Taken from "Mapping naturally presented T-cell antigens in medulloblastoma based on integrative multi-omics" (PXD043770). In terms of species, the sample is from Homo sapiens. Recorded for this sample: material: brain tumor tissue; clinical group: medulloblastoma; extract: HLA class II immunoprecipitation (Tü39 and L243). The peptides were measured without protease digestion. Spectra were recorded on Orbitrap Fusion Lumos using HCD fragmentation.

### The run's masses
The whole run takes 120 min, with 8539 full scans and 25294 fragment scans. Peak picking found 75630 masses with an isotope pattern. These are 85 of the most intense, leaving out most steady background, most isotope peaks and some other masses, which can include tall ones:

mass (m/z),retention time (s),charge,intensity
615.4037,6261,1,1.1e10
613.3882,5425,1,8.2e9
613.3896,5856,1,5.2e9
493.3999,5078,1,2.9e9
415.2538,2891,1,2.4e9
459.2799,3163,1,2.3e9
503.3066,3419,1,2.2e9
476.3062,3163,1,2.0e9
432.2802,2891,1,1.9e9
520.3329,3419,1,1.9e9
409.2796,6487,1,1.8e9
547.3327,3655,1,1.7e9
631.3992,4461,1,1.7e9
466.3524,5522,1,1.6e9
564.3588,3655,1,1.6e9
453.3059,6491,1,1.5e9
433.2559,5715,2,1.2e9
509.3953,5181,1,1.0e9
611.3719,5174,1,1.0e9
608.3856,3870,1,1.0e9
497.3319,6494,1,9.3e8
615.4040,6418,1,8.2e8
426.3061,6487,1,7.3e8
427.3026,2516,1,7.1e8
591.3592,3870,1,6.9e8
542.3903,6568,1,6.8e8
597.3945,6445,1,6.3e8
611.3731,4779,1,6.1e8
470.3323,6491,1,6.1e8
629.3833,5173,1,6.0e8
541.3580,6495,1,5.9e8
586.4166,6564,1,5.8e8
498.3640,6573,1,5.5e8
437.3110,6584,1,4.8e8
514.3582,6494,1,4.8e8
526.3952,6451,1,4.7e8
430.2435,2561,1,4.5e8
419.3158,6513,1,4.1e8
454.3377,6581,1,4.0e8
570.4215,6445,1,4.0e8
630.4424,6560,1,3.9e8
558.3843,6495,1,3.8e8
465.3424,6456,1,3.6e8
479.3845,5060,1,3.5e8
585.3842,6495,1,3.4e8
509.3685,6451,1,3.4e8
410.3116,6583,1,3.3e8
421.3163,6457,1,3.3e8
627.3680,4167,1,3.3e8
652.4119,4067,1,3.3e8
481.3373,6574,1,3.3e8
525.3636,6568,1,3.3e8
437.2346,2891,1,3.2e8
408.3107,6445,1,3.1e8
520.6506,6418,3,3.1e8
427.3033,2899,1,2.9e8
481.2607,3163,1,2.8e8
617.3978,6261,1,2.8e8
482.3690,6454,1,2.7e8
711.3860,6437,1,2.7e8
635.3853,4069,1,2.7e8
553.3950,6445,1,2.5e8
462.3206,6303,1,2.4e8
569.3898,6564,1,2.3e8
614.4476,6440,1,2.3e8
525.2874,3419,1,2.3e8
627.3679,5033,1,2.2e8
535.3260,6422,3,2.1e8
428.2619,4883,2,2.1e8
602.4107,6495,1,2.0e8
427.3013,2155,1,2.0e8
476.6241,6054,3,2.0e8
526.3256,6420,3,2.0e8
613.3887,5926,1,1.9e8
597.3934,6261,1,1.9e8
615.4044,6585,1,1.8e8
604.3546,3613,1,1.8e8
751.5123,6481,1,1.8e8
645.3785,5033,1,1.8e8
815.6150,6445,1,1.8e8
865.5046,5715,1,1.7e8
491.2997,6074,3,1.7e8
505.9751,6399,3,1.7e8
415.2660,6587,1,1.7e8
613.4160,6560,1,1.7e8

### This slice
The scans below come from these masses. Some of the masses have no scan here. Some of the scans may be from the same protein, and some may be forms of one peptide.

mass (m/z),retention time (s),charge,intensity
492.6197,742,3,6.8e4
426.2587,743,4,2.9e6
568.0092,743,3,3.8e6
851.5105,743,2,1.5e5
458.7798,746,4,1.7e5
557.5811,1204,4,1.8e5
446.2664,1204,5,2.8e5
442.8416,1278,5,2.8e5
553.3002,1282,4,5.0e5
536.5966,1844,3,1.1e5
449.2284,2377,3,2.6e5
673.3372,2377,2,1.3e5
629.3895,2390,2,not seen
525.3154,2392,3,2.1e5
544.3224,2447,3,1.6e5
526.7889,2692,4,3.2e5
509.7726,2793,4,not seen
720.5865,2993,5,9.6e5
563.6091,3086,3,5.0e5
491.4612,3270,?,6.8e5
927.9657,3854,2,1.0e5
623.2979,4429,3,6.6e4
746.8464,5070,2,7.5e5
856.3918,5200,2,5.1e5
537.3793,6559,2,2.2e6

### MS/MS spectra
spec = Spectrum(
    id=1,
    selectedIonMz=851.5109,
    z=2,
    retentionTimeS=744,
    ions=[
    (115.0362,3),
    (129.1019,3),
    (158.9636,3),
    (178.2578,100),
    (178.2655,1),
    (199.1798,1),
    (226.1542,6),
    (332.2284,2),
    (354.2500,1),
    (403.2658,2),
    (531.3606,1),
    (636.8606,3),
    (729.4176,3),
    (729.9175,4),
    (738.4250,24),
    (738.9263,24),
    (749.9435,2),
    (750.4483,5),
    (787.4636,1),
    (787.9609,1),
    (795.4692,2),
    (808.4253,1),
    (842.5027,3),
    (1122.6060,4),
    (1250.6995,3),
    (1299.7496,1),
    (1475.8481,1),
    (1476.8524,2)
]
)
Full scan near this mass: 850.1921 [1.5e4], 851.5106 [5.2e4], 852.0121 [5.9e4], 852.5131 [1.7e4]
Peak labels: y3 +KGK (332.2284); y4 +A (403.2658); y5 +K (531.3606); y10 (1122.6060); y11 +K (1250.6995); y13 +PK (1475.8481); y13++ (738.4250); b11 (1299.7496); b13++ +AK (749.9435); y1-H2O (129.1019); y13-H2O++ (729.4176); y13-NH3++ (729.9175); a2 (199.1798); p-H2O++ (842.5027); int(PKK) (354.2500); y13++ 13C (738.9263)
Candidate sequences: {"LLPKKTESHHKAKGK": "confident, 99%"}
From: Histone H2A type 1-B/E (H2AC4, P04908) (or a close relative)

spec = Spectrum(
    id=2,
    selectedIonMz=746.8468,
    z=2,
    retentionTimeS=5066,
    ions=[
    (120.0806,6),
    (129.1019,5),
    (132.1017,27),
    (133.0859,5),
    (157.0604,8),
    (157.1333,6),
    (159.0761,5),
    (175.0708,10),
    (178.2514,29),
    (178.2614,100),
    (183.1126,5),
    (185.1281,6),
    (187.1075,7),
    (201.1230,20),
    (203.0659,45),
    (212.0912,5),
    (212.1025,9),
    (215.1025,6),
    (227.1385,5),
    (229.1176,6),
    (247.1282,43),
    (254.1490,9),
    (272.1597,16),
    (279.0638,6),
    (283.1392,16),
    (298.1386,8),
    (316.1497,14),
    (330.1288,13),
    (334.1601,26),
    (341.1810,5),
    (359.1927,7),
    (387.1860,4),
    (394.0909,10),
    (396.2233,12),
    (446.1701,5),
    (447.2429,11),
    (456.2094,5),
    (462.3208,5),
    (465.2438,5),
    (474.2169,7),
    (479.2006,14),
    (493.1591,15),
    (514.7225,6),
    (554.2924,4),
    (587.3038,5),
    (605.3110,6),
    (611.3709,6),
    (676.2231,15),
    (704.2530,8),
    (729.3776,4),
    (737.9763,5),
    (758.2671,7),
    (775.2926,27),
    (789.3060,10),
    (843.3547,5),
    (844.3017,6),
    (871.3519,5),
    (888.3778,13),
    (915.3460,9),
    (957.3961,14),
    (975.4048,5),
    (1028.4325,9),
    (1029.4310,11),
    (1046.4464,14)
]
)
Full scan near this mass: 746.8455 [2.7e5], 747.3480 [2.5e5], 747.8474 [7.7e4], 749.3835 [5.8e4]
Peak labels: none made
Candidate sequences: unassigned

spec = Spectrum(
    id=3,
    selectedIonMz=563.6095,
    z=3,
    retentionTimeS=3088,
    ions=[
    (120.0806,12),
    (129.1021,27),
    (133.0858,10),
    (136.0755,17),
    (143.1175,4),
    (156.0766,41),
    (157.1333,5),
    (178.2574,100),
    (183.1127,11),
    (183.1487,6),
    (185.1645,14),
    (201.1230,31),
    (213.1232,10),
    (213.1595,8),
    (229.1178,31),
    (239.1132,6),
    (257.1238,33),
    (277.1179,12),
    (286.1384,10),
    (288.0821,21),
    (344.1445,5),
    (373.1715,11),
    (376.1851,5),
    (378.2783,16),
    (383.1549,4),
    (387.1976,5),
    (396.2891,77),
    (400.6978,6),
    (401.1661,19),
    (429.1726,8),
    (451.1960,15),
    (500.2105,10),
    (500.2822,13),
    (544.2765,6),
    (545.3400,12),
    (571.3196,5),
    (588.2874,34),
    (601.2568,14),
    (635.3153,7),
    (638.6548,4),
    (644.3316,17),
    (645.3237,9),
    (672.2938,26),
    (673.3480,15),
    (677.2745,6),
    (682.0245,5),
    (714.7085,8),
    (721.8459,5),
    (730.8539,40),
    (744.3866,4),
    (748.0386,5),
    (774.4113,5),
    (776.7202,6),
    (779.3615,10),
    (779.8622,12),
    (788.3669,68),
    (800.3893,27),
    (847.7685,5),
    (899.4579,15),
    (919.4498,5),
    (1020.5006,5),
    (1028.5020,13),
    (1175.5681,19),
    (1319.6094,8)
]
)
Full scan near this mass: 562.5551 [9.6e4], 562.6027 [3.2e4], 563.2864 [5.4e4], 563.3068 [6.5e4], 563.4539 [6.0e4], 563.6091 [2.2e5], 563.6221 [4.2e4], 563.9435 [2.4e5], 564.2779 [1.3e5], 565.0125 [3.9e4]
Peak labels: y1 +H (156.0766); y2 +T (257.1238); y4 +GD (429.1726); y5 +A (500.2105); y6 +T (601.2568); y7 +A (672.2938); y8 +K (800.3893); y8++ (400.6978); y9 +V (899.4579); y10 +E (1028.5020); y11 +F (1175.5681); y11++ (588.2874); y14++ +DGI (730.8539); y15++ +D (788.3669); b2 +ID (229.1178); b3 +D (344.1445); b4 +G (401.1661); y2-H2O (239.1132); y14-H2O++ (721.8459); y15-H2O++ (779.3615); b4-H2O (383.1549); a2 (201.1230); a4 (373.1715); int(FE) (277.1179); int(DGI) (286.1384); int(DDG) (288.0821); int(FEV) (376.1851); Imm-F (120.0806); y15-H2O++ 13C (779.8622)
Candidate sequences: {"IDDGIFEVKATAGDTH": "confident, 99%"}
From: Heat shock 70 kDa protein 1A (HSPA1A, P0DMV8) (or a close relative)

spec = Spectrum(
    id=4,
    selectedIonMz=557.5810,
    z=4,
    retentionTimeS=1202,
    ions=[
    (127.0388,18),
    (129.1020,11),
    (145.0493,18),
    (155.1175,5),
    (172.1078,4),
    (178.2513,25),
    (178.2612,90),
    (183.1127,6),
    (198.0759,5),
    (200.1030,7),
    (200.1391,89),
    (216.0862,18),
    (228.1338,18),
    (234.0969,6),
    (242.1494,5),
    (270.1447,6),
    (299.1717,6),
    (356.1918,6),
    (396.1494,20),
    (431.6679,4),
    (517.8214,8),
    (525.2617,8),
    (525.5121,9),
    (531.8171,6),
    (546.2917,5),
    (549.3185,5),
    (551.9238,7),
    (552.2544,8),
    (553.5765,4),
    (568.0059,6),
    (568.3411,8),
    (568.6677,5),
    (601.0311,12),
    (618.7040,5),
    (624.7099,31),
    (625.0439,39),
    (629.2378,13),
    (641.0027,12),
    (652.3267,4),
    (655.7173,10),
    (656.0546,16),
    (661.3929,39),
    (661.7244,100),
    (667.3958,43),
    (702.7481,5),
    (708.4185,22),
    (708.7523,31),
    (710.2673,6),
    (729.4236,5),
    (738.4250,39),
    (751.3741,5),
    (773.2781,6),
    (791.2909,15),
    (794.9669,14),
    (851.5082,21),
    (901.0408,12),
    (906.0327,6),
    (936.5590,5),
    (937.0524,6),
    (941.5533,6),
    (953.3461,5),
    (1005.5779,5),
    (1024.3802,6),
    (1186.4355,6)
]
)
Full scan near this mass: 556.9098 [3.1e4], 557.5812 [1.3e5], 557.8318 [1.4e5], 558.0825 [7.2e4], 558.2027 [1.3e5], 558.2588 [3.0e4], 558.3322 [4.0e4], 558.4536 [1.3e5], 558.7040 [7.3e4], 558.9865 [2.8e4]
Peak labels: y13++ (738.4250); y14++ +L (794.9669); y15++ +L (851.5082); y15+++ (568.0059); y16++ +V (901.0408); y16+++ (601.0311); y17++ +A (936.5590); y17+++ (624.7099); y18+++ +Q (667.3958); b2 +NI (228.1338); b3 +Q (356.1918); y1-H2O (129.1020); y13-H2O++ (729.4236); a2 (200.1391); int(QAV) (299.1717); y15+++ 13C (568.3411); y17+++ 13C (625.0439); y17++ 13C (937.0524)
Candidate sequences: {"NIQAVLLPKKTESHHKAKGK": "probable, 90%"}
From: Histone H2A type 1-B/E (H2AC4, P04908) (or a close relative)

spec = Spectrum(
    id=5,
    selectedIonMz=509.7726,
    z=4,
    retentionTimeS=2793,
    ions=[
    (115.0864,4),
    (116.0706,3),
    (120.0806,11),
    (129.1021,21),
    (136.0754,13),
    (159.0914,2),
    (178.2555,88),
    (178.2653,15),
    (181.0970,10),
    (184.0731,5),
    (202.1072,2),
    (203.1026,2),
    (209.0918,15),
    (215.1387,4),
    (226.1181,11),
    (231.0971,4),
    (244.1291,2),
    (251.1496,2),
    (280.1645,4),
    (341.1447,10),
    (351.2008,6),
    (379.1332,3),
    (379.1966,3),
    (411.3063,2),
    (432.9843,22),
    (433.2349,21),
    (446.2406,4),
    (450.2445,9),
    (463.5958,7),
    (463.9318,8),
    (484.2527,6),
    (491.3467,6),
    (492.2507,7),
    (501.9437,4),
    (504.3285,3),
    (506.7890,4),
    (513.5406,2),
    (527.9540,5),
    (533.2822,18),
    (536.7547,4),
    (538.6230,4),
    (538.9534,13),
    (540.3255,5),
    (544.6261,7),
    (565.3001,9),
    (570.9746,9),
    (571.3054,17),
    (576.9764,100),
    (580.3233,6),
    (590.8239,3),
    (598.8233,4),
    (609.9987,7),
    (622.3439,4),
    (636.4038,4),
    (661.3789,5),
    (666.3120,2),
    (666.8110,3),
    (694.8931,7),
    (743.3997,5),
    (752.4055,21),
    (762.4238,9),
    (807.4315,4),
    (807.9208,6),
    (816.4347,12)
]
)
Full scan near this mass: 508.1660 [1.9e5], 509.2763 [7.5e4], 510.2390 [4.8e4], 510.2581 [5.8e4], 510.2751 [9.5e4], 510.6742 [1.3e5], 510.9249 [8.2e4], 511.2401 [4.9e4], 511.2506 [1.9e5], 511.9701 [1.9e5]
Peak labels: y5 (661.3789); y6 +T (762.4238); y7++ +H (450.2445); y8++ +I (506.7890); y9++ +F (580.3233); y11++ +TK (694.8931); y11+++ (463.5958); y13++ +QD (816.4347); y13+++ (544.6261); y14+++ +P (576.9764); y14++++ (432.9843); y15+++ +V (609.9987); b2 +(-17.03)-QP (209.0918); b13++ (752.4055); b13+++ (501.9437); y13-H2O++ (807.4315); y13-NH3++ (807.9208); b13-H2O++ (743.3997); a2 (181.0970); a3 (280.1645); int(PQ) (226.1181); int(IH) (251.1496); int(PQD) (341.1447); Imm-F (120.0806); y14++++ 13C (433.2349); y11+++ 13C (463.9318)
Candidate sequences: {"(-17.03)-QPVPQDTKFIHTKPNRF": "confident, 99%"}
From: Neuroligin-1 (NLGN1, Q8N2Q7) (or a close relative)

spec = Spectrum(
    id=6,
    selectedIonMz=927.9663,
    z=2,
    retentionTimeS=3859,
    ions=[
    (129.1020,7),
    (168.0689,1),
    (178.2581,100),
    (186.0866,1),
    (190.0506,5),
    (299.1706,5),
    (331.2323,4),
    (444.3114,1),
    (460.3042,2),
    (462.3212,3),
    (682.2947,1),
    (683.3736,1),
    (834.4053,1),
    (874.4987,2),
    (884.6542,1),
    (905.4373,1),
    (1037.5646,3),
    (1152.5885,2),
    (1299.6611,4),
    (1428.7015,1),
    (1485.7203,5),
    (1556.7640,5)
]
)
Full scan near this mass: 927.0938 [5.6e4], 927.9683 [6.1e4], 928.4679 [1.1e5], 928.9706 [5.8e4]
Peak labels: y3 +KAL (331.2323); y4 +I (444.3114); y9 (874.4987); y10 +Y (1037.5646); y11 +D (1152.5885); y12 +F (1299.6611); y13 +E (1428.7015); y14 +G (1485.7203); y15 +A (1556.7640); b3 +IGQ (299.1706); y16-NH3++ (834.4053)
Candidate sequences: {"IGQAGEFDYSGSQAIKAL": "confident, 99%"}
From: Multifunctional protein CAD (CAD, P27708)

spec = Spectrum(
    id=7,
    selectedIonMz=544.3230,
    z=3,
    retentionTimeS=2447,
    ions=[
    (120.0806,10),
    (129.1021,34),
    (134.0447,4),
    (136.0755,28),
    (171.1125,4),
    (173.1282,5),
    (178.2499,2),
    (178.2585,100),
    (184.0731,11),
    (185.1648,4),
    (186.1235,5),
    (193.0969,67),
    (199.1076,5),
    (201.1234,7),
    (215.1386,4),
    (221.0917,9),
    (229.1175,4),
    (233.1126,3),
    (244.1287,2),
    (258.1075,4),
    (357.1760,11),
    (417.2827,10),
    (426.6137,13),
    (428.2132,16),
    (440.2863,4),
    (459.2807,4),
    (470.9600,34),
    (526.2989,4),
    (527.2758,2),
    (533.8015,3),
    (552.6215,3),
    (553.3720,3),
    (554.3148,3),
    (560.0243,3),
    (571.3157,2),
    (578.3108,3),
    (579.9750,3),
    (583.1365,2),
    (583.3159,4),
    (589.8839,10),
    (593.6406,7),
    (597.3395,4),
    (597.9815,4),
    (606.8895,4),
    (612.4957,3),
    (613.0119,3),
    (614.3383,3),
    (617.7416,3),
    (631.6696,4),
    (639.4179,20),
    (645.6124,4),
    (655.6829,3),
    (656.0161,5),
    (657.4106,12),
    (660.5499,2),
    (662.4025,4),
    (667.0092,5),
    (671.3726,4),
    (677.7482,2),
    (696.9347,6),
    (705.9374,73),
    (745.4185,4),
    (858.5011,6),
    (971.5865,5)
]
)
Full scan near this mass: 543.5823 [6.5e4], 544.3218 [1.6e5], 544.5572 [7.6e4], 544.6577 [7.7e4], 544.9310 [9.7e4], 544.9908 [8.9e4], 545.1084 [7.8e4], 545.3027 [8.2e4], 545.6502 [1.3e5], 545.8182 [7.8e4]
Peak labels: y1 +D (134.0447); y2 +V (233.1126); y7 (745.4185); y8 +L (858.5011); y9 +I (971.5865); y11++ +IK (606.8895); y12++ +T (657.4106); y13++ +P (705.9374); y13+++ (470.9600); b2 +GY (221.0917); y13-H2O++ (696.9347); a2 (193.0969); int(PTIK) (440.2863); int(PTIKI) (553.3720); Imm-Y (136.0755)
Candidate sequences: {"GYPTIKILKKGQAVD": "confident, 99%"}
From: Protein disulfide-isomerase A4 (PDIA4, P13667)

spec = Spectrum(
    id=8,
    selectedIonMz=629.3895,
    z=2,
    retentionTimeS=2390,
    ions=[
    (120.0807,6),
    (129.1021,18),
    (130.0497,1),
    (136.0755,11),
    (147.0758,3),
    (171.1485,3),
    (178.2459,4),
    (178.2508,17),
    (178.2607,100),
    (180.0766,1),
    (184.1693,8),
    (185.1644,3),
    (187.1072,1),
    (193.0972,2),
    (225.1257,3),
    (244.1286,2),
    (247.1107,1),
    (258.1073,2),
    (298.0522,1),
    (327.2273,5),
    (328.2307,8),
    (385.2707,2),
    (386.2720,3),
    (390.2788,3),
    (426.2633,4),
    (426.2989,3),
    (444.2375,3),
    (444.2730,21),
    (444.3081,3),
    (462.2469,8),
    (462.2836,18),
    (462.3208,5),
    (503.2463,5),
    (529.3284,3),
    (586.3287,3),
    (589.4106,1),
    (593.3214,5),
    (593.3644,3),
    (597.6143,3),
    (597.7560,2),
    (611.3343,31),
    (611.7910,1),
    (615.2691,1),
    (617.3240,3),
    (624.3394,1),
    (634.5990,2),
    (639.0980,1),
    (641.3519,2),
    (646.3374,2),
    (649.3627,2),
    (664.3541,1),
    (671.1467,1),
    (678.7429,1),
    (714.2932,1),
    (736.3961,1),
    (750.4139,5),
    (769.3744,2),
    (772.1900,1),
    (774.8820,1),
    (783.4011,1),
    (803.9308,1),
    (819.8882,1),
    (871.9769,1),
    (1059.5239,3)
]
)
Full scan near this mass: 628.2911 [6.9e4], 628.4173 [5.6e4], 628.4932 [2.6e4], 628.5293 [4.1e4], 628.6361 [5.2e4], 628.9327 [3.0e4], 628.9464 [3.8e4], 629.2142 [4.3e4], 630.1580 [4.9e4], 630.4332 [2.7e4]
Peak labels: none made
Candidate sequences: none found

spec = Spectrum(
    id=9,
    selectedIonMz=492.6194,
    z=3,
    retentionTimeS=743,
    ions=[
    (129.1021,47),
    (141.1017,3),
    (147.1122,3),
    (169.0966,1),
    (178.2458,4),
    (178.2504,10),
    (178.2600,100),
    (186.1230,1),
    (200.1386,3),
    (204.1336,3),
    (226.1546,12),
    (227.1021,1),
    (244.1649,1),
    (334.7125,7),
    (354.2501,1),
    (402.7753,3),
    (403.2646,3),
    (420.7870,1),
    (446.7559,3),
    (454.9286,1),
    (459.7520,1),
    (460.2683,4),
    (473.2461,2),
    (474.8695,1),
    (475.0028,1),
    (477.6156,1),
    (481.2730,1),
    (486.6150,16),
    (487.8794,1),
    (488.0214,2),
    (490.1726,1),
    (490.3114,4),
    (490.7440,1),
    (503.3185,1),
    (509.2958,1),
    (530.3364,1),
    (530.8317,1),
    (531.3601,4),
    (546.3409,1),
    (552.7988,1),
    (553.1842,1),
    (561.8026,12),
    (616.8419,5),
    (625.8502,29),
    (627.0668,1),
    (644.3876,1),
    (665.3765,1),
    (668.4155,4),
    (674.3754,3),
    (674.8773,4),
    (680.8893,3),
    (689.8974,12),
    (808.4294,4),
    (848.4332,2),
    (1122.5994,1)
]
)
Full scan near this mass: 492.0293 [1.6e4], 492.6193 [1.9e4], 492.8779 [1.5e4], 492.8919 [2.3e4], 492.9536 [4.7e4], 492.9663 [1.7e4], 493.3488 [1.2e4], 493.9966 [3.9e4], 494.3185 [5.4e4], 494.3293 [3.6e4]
Against scan 1, the neutral mass is about 226.17 Da lighter. Shared peaks include that scan's y4, y5 and y10.
Peak labels: y1 +K (147.1122); y2 +G (204.1336); y4 +AK (403.2646); y5 +K (531.3601); y6 +H (668.4155); y6++ (334.7125); y8++ +SH (446.7559); y10 +TE (1122.5994); y10++ (561.8026); y11++ +K (625.8502); y12++ +K (689.8974); y12+++ (460.2683); b2 +PK (226.1546); b3 +K (354.2501); b7 (808.4294); b8++ +H (473.2461); b12++ (665.3765); y1-H2O (129.1021); y2-H2O (186.1230); y10-H2O++ (552.7988); y11-H2O++ (616.8419); y12-H2O++ (680.8893); p-H2O+++ (486.6150)
Candidate sequences: {"PKKTESHHKAKGK": "confident, 99%"}
From: Histone H2A type 1-B/E (H2AC4, P04908) (or a close relative)

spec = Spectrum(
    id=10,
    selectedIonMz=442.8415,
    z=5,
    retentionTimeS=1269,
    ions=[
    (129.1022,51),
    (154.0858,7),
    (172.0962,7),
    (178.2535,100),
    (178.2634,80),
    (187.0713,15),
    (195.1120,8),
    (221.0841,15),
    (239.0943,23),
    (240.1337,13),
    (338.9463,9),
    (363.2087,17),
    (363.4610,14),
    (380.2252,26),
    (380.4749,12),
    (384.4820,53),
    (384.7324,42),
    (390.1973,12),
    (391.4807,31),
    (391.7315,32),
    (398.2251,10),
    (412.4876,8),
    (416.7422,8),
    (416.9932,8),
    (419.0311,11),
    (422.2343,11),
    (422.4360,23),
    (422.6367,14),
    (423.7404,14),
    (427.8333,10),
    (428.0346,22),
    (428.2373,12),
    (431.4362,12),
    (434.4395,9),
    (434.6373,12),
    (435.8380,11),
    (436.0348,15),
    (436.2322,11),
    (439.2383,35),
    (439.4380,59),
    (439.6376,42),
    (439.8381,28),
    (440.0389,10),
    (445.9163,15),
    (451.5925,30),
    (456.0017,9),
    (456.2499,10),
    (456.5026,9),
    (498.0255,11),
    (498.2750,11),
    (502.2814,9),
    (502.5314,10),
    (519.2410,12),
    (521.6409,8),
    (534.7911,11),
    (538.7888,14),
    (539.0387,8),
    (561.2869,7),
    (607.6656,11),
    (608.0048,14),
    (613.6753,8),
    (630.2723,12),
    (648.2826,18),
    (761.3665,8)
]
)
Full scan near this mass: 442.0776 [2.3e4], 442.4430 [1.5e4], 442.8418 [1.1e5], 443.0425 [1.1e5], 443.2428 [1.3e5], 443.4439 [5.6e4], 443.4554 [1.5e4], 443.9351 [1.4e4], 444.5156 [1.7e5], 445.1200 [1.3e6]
Peak labels: y4 (390.1973); y5 +E (519.2410); y6 +E (648.2826); y7 +L (761.3665); b10+++ (451.5925); b12+++ +PL (521.6409); b14+++ +EE (607.6656); y2-H2O (187.0713); y6-H2O (630.2723); p-H2O^5 (439.2383); p-NH3^5 (439.4380); p-NH3^5 13C (439.6376); p-NH3^5 13C2 (439.8381); p-NH3^5 13C3 (440.0389); b14+++ 13C (608.0048)
Candidate sequences: {"RPPRERRFEKPLEEKGEG": "probable, 90%"}
From: SERPINE1 mRNA-binding protein 1 (SERBP1, Q8NC51)

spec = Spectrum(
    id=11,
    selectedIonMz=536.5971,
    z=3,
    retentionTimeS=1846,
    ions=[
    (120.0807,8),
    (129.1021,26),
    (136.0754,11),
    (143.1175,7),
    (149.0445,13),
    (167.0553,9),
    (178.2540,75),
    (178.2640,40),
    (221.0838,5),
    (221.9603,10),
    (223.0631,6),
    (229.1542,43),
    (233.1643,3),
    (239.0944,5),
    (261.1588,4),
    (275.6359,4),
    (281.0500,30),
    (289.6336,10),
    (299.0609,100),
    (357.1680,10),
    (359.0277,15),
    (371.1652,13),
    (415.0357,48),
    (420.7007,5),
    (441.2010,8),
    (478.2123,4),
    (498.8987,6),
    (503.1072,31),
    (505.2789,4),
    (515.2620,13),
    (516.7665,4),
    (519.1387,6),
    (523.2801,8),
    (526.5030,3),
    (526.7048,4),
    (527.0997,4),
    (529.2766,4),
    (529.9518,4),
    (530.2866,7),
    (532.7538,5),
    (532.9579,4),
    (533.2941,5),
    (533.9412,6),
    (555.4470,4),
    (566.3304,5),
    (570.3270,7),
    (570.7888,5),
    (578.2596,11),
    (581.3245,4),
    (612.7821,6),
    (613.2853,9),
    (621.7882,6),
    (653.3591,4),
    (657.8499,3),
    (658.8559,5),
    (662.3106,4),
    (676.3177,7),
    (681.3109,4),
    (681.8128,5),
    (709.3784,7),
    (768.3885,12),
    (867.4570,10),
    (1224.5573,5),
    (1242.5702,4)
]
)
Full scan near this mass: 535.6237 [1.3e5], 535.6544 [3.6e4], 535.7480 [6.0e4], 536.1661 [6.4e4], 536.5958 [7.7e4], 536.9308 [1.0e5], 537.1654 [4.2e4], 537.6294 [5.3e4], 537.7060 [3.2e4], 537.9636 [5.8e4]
Peak labels: y2 +PL (229.1542); y5 +ISH (566.3304); y6 +S (653.3591); y7 +D (768.3885); y8 +V (867.4570); b3 +M(+15.99)RH (441.2010); b4 +H (578.2596); b4++ (289.6336); b5++ +Y (371.1652); b6++ +V (420.7007); b7++ +D (478.2123); b10 +SIS (1242.5702); b10++ (621.7882); b10-H2O (1224.5573); b10-H2O++ (612.7821); b11-H2O++ (681.3109); p-CH4SO+++ (515.2620); Imm-Y (136.0754); b10-H2O++ 13C (613.2853); b11-H2O++ 13C (681.8128)
Candidate sequences: {"M(+15.99)RHHYVDSISHPL": "confident, 99%"}
From: Norrin (NDP, Q00604)

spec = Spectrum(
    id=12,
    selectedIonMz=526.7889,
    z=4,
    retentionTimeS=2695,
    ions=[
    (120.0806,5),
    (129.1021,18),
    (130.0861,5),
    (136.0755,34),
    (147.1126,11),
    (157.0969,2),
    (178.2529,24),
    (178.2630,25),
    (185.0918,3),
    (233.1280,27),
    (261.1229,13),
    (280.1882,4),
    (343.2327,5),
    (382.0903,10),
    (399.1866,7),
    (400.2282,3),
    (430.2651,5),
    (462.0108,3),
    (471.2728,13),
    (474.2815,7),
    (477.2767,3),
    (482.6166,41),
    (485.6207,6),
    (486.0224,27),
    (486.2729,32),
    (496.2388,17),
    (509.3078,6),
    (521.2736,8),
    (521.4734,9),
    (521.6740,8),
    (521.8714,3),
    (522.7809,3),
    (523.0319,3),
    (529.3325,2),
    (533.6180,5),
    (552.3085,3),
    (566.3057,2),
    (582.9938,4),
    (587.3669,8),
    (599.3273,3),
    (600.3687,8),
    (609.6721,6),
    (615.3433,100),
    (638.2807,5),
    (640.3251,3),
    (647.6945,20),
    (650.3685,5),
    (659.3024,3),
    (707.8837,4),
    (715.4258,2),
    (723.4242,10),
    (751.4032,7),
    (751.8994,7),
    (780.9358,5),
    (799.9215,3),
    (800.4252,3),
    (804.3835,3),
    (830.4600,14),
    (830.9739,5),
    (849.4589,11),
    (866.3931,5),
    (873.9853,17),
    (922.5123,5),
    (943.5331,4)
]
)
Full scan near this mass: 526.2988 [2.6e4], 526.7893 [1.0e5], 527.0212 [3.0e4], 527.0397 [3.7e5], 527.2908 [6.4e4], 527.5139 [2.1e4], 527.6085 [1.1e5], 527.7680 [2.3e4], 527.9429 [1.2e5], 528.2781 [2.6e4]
Peak labels: y1 +K (147.1126); y3 +PV (343.2327); y4 +S (430.2651); y5 +V (529.3325); y12++ (723.4242); y12+++ (482.6166); y13++ +D (780.9358); y15++ +SV (873.9853); y15+++ (582.9938); y16++ +P (922.5123); y16+++ (615.3433); y17+++ +P (647.6945); y17++++ (486.0224); b2 +YP (261.1229); b6 (659.3024); y1-H2O (129.1021); y1-NH3 (130.0861); a2 (233.1280); int(PS-CO) (157.0969); int(PS) (185.0918); int(PSVD) (399.1866); int(PPSVD) (496.2388); Imm-F (120.0806); Imm-Y (136.0755); y17++++ 13C (486.2729)
Candidate sequences: {"YPPSVDWRKKGNFVSPVK": "confident, 99%"}
From: Pro-cathepsin H (CTSH, P09668)

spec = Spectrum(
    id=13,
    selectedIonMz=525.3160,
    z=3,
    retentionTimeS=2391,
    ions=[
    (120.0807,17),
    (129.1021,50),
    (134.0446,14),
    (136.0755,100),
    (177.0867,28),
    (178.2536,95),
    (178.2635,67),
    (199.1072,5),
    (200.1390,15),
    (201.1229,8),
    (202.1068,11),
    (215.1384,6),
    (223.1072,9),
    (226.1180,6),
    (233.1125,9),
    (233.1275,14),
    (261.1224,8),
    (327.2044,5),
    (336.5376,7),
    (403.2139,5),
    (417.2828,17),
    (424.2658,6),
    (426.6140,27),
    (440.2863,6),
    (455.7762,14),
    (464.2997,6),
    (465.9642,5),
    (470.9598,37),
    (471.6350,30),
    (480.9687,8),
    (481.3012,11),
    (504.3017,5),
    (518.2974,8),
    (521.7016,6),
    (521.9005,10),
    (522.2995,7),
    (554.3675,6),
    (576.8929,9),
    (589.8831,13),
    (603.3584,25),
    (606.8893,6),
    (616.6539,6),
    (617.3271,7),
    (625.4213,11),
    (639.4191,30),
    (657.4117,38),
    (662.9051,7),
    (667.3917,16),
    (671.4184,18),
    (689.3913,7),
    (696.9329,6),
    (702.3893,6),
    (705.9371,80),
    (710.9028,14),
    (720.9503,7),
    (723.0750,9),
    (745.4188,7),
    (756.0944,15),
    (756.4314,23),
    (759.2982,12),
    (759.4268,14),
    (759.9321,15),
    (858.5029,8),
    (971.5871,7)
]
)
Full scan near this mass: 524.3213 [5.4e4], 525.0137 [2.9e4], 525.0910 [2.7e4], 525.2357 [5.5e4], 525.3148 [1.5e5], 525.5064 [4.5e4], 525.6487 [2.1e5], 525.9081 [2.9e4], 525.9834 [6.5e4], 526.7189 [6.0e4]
Against scan 7, the neutral mass is about 57.02 Da lighter. The peaks in common include that scan's y2, y7, y8, y9, y11++, y12++, y13++ and y13+++.
Peak labels: y1 +D (134.0446); y2 +V (233.1125); y6 (617.3271); y7 +K (745.4188); y8 +L (858.5029); y9 +I (971.5871); y11++ +IK (606.8893); y12++ +T (657.4117); y13++ +P (705.9371); y13+++ (470.9598); b2 +YP (261.1224); b12++ (671.4184); b13++ +V (720.9503); y13-H2O++ (696.9329); b12-NH3++ (662.9051); a2 (233.1275); int(PTIK) (440.2863); Imm-Y (136.0755)
Candidate sequences: {"YPTIKILKKGQAVD": "confident, 99%"}
From: Protein disulfide-isomerase A4 (PDIA4, P13667)

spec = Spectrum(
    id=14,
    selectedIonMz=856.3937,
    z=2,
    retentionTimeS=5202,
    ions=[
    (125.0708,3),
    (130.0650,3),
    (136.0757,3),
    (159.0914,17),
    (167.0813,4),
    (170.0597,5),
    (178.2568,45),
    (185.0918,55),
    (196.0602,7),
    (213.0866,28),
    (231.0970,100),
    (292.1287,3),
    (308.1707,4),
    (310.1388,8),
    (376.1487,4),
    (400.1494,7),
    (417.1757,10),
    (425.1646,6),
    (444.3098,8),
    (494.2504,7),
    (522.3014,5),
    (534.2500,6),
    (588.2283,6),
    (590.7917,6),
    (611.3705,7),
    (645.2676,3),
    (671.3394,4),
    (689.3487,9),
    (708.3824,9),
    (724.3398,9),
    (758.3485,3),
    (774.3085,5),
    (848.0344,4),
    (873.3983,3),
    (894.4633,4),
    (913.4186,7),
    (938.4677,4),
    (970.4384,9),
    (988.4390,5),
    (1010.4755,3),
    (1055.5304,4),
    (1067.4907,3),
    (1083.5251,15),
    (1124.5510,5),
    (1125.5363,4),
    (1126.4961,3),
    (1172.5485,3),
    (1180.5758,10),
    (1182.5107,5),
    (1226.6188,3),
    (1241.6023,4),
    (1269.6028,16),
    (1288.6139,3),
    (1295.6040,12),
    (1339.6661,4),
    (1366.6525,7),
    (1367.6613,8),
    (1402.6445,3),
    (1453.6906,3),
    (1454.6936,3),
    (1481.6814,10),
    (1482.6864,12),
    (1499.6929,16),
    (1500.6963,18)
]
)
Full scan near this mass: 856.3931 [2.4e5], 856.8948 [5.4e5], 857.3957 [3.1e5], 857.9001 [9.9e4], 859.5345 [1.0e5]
Peak labels: y2 +PD (231.0970); y3 +W (417.1757); y6 +HGL (724.3398); y8 +TI (938.4677); y9 +W (1124.5510); y11 +DY (1402.6445); y12 +P (1499.6929); b2 +DP (213.0866); b3 +P (310.1388); b4 +D (425.1646); b5 +Y (588.2283); b6 +W (774.3085); b8 +TI (988.4390); b10 +HG (1182.5107); b11 +L (1295.6040); b12 +W (1481.6814); y10-H2O (1269.6028); b3-H2O (292.1287); a2 (185.0918); a12 (1453.6906); int(IHG) (308.1707); int(PDY) (376.1487); int(HGLW) (494.2504); Imm-Y (136.0757); Imm-W (159.0914); a12 13C (1454.6936); b12 13C (1482.6864); y12 13C (1500.6963)
Candidate sequences: {"DPPDYWTIHGLWPD": "confident, 99%"}
From: Ribonuclease T2 (RNASET2, O00584)

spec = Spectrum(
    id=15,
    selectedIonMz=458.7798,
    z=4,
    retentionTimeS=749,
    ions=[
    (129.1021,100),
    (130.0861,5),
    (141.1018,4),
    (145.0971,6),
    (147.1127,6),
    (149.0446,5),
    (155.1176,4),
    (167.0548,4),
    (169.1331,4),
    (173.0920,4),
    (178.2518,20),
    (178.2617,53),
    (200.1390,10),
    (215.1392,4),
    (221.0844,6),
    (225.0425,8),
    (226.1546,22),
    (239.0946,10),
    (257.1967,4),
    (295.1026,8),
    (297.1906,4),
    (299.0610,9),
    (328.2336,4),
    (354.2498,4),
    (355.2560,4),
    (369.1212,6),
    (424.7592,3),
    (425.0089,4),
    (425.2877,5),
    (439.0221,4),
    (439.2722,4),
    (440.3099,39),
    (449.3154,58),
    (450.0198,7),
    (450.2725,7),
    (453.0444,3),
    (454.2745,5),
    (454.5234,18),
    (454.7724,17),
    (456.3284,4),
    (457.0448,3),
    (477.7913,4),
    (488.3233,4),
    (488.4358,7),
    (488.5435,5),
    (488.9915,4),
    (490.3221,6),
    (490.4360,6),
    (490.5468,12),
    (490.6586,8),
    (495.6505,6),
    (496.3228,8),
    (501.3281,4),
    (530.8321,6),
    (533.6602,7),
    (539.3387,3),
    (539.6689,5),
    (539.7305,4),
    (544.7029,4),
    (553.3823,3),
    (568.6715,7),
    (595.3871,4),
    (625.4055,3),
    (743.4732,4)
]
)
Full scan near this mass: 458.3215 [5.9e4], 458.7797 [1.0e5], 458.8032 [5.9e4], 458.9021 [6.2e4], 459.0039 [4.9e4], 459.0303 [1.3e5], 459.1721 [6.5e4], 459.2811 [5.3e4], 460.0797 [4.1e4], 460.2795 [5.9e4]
Peak labels: none made
Candidate sequences: no reliable match

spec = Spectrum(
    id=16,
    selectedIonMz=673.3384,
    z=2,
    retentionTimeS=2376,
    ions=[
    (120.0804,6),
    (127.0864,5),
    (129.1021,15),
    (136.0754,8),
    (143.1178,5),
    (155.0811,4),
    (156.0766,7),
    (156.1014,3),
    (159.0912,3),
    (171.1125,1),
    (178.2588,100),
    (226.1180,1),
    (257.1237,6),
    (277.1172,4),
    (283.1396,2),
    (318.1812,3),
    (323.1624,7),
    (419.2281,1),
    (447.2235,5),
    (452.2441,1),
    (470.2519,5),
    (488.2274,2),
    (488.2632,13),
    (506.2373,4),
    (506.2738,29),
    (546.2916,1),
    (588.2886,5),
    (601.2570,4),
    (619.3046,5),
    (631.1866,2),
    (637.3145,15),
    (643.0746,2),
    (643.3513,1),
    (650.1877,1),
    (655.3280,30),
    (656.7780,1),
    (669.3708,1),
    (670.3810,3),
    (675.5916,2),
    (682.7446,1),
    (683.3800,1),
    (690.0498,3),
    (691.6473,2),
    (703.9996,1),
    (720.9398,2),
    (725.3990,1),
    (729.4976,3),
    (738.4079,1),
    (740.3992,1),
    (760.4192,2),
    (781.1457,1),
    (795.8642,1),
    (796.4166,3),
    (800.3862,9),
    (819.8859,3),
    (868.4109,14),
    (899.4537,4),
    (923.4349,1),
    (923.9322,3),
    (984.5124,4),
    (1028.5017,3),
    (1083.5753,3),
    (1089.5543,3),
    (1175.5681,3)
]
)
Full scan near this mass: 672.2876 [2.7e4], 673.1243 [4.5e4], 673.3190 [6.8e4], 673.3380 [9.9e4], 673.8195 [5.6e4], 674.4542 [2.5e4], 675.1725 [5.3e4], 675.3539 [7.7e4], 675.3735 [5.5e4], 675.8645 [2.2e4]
Compared with scan 3, the neutral mass is about 343.14 Da lighter. The peaks in common include that scan's y1, y2, y6, y8, y9, y10, y11 and y11++.
Peak labels: y1 +H (156.0766); y2 +T (257.1237); y6 (601.2570); y8 +KA (800.3862); y9 +V (899.4537); y10 +E (1028.5017); y11 +F (1175.5681); y11++ (588.2886); b2 +GI (171.1125); b3 +F (318.1812); b4 +E (447.2235); b5 +V (546.2916); b11 (1089.5543); y10-NH3++ (506.2373); a2 (143.1178); a4 (419.2281); Imm-F (120.0804)
Candidate sequences: {"GIFEVKATAGDTH": "confident, 99%"}
From: Heat shock 70 kDa protein 1A (HSPA1A, P0DMV8) (or a close relative)

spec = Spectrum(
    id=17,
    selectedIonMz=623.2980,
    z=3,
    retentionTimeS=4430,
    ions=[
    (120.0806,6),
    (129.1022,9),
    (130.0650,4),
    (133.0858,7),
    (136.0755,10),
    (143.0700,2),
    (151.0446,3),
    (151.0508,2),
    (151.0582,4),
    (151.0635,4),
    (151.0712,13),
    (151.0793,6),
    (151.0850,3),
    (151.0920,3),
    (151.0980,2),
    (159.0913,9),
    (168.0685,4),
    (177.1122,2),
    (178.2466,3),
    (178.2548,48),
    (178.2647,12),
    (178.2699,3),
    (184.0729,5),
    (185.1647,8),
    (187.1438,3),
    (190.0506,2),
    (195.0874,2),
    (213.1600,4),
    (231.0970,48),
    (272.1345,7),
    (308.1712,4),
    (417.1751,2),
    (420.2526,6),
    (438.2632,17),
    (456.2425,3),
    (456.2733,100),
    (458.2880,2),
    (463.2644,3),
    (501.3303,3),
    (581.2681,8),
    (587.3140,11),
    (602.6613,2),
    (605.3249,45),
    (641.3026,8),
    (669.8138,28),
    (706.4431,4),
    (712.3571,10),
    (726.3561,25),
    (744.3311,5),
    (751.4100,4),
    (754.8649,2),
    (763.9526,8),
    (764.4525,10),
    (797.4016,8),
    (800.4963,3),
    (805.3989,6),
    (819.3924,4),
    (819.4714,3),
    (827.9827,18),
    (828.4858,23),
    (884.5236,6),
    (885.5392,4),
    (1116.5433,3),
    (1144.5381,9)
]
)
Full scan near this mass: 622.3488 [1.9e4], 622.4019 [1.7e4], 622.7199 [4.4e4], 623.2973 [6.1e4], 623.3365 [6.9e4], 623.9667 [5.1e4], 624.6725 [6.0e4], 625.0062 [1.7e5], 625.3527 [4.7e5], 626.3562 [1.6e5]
Compared with scan 14, the neutral mass is about 156.10 Da heavier. Shared peaks include scan 14's y2 and y3. Shifted by that mass: scan 14's b4 to 581.2681 (b5 here), b5 to 744.3311 (b6 here), b8 to 1144.5381 (b9 here).
Peak labels: y2 +PD (231.0970); y3 +W (417.1751); b2 +RD (272.1345); b5 +PPD (581.2681); b6 +Y (744.3311); b9 +WTI (1144.5381); b10++ +H (641.3026); b11++ +G (669.8138); b12++ +L (726.3561); b13++ +W (819.3924); a9 (1116.5433); int(IHG) (308.1712); Imm-Y (136.0755); Imm-W (159.0913)
Candidate sequences: {"RDPPDYWTIHGLWPD": "confident, 99%"}
From: Ribonuclease T2 (RNASET2, O00584)

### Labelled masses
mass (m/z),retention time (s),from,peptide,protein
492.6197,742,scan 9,PKKTESHHKAKGK,H2AC4 (or a close relative)
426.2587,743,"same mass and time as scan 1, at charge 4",LLPKKTESHHKAKGK,H2AC4 (or a close relative)
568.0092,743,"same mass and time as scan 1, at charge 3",LLPKKTESHHKAKGK,H2AC4 (or a close relative)
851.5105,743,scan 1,LLPKKTESHHKAKGK,H2AC4 (or a close relative)
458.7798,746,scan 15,unknown,-
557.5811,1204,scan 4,NIQAVLLPKKTESHHKAKGK,H2AC4 (or a close relative)
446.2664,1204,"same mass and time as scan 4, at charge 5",NIQAVLLPKKTESHHKAKGK,H2AC4 (or a close relative)
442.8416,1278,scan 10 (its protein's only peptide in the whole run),RPPRERRFEKPLEEKGEG,SERBP1 (rests on one peptide)
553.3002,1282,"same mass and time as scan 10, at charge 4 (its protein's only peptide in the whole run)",RPPRERRFEKPLEEKGEG,SERBP1 (rests on one peptide)
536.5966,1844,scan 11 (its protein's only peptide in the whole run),M(+15.99)RHHYVDSISHPL,NDP (rests on one peptide)
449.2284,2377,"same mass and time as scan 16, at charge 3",GIFEVKATAGDTH,HSPA1A (or a close relative)
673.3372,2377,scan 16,GIFEVKATAGDTH,HSPA1A (or a close relative)
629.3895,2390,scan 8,unknown,-
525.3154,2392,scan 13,YPTIKILKKGQAVD,PDIA4
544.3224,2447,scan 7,GYPTIKILKKGQAVD,PDIA4
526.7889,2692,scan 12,YPPSVDWRKKGNFVSPVK,CTSH
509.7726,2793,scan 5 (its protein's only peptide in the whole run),(-17.03)-QPVPQDTKFIHTKPNRF,NLGN1 (or a close relative) (rests on one peptide)
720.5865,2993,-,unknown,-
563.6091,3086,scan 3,IDDGIFEVKATAGDTH,HSPA1A (or a close relative)
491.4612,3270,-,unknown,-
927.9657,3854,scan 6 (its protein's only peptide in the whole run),IGQAGEFDYSGSQAIKAL,CAD (rests on one peptide)
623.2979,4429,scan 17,RDPPDYWTIHGLWPD,RNASET2
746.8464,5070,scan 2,unknown,-
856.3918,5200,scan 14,DPPDYWTIHGLWPD,RNASET2
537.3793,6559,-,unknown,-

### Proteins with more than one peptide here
- Scans 1, 4 and 9: 3 peptides of Histone H2A type 1-B/E (H2AC4, P04908). These scans cover residues 111-130 of its 130 residues. Each could also come from a close relative.
- Scans 3 and 16: 2 peptides of Heat shock 70 kDa protein 1A (HSPA1A, P0DMV8). These scans cover residues 212-227 of its 641 residues. Each could also come from a close relative.
- Scans 7 and 13: 2 peptides of Protein disulfide-isomerase A4 (PDIA4, P13667). These scans cover residues 136-150 of its 645 residues.
- Scans 14 and 17: 2 peptides of Ribonuclease T2 (RNASET2, O00584). These scans cover residues 56-70 of its 256 residues.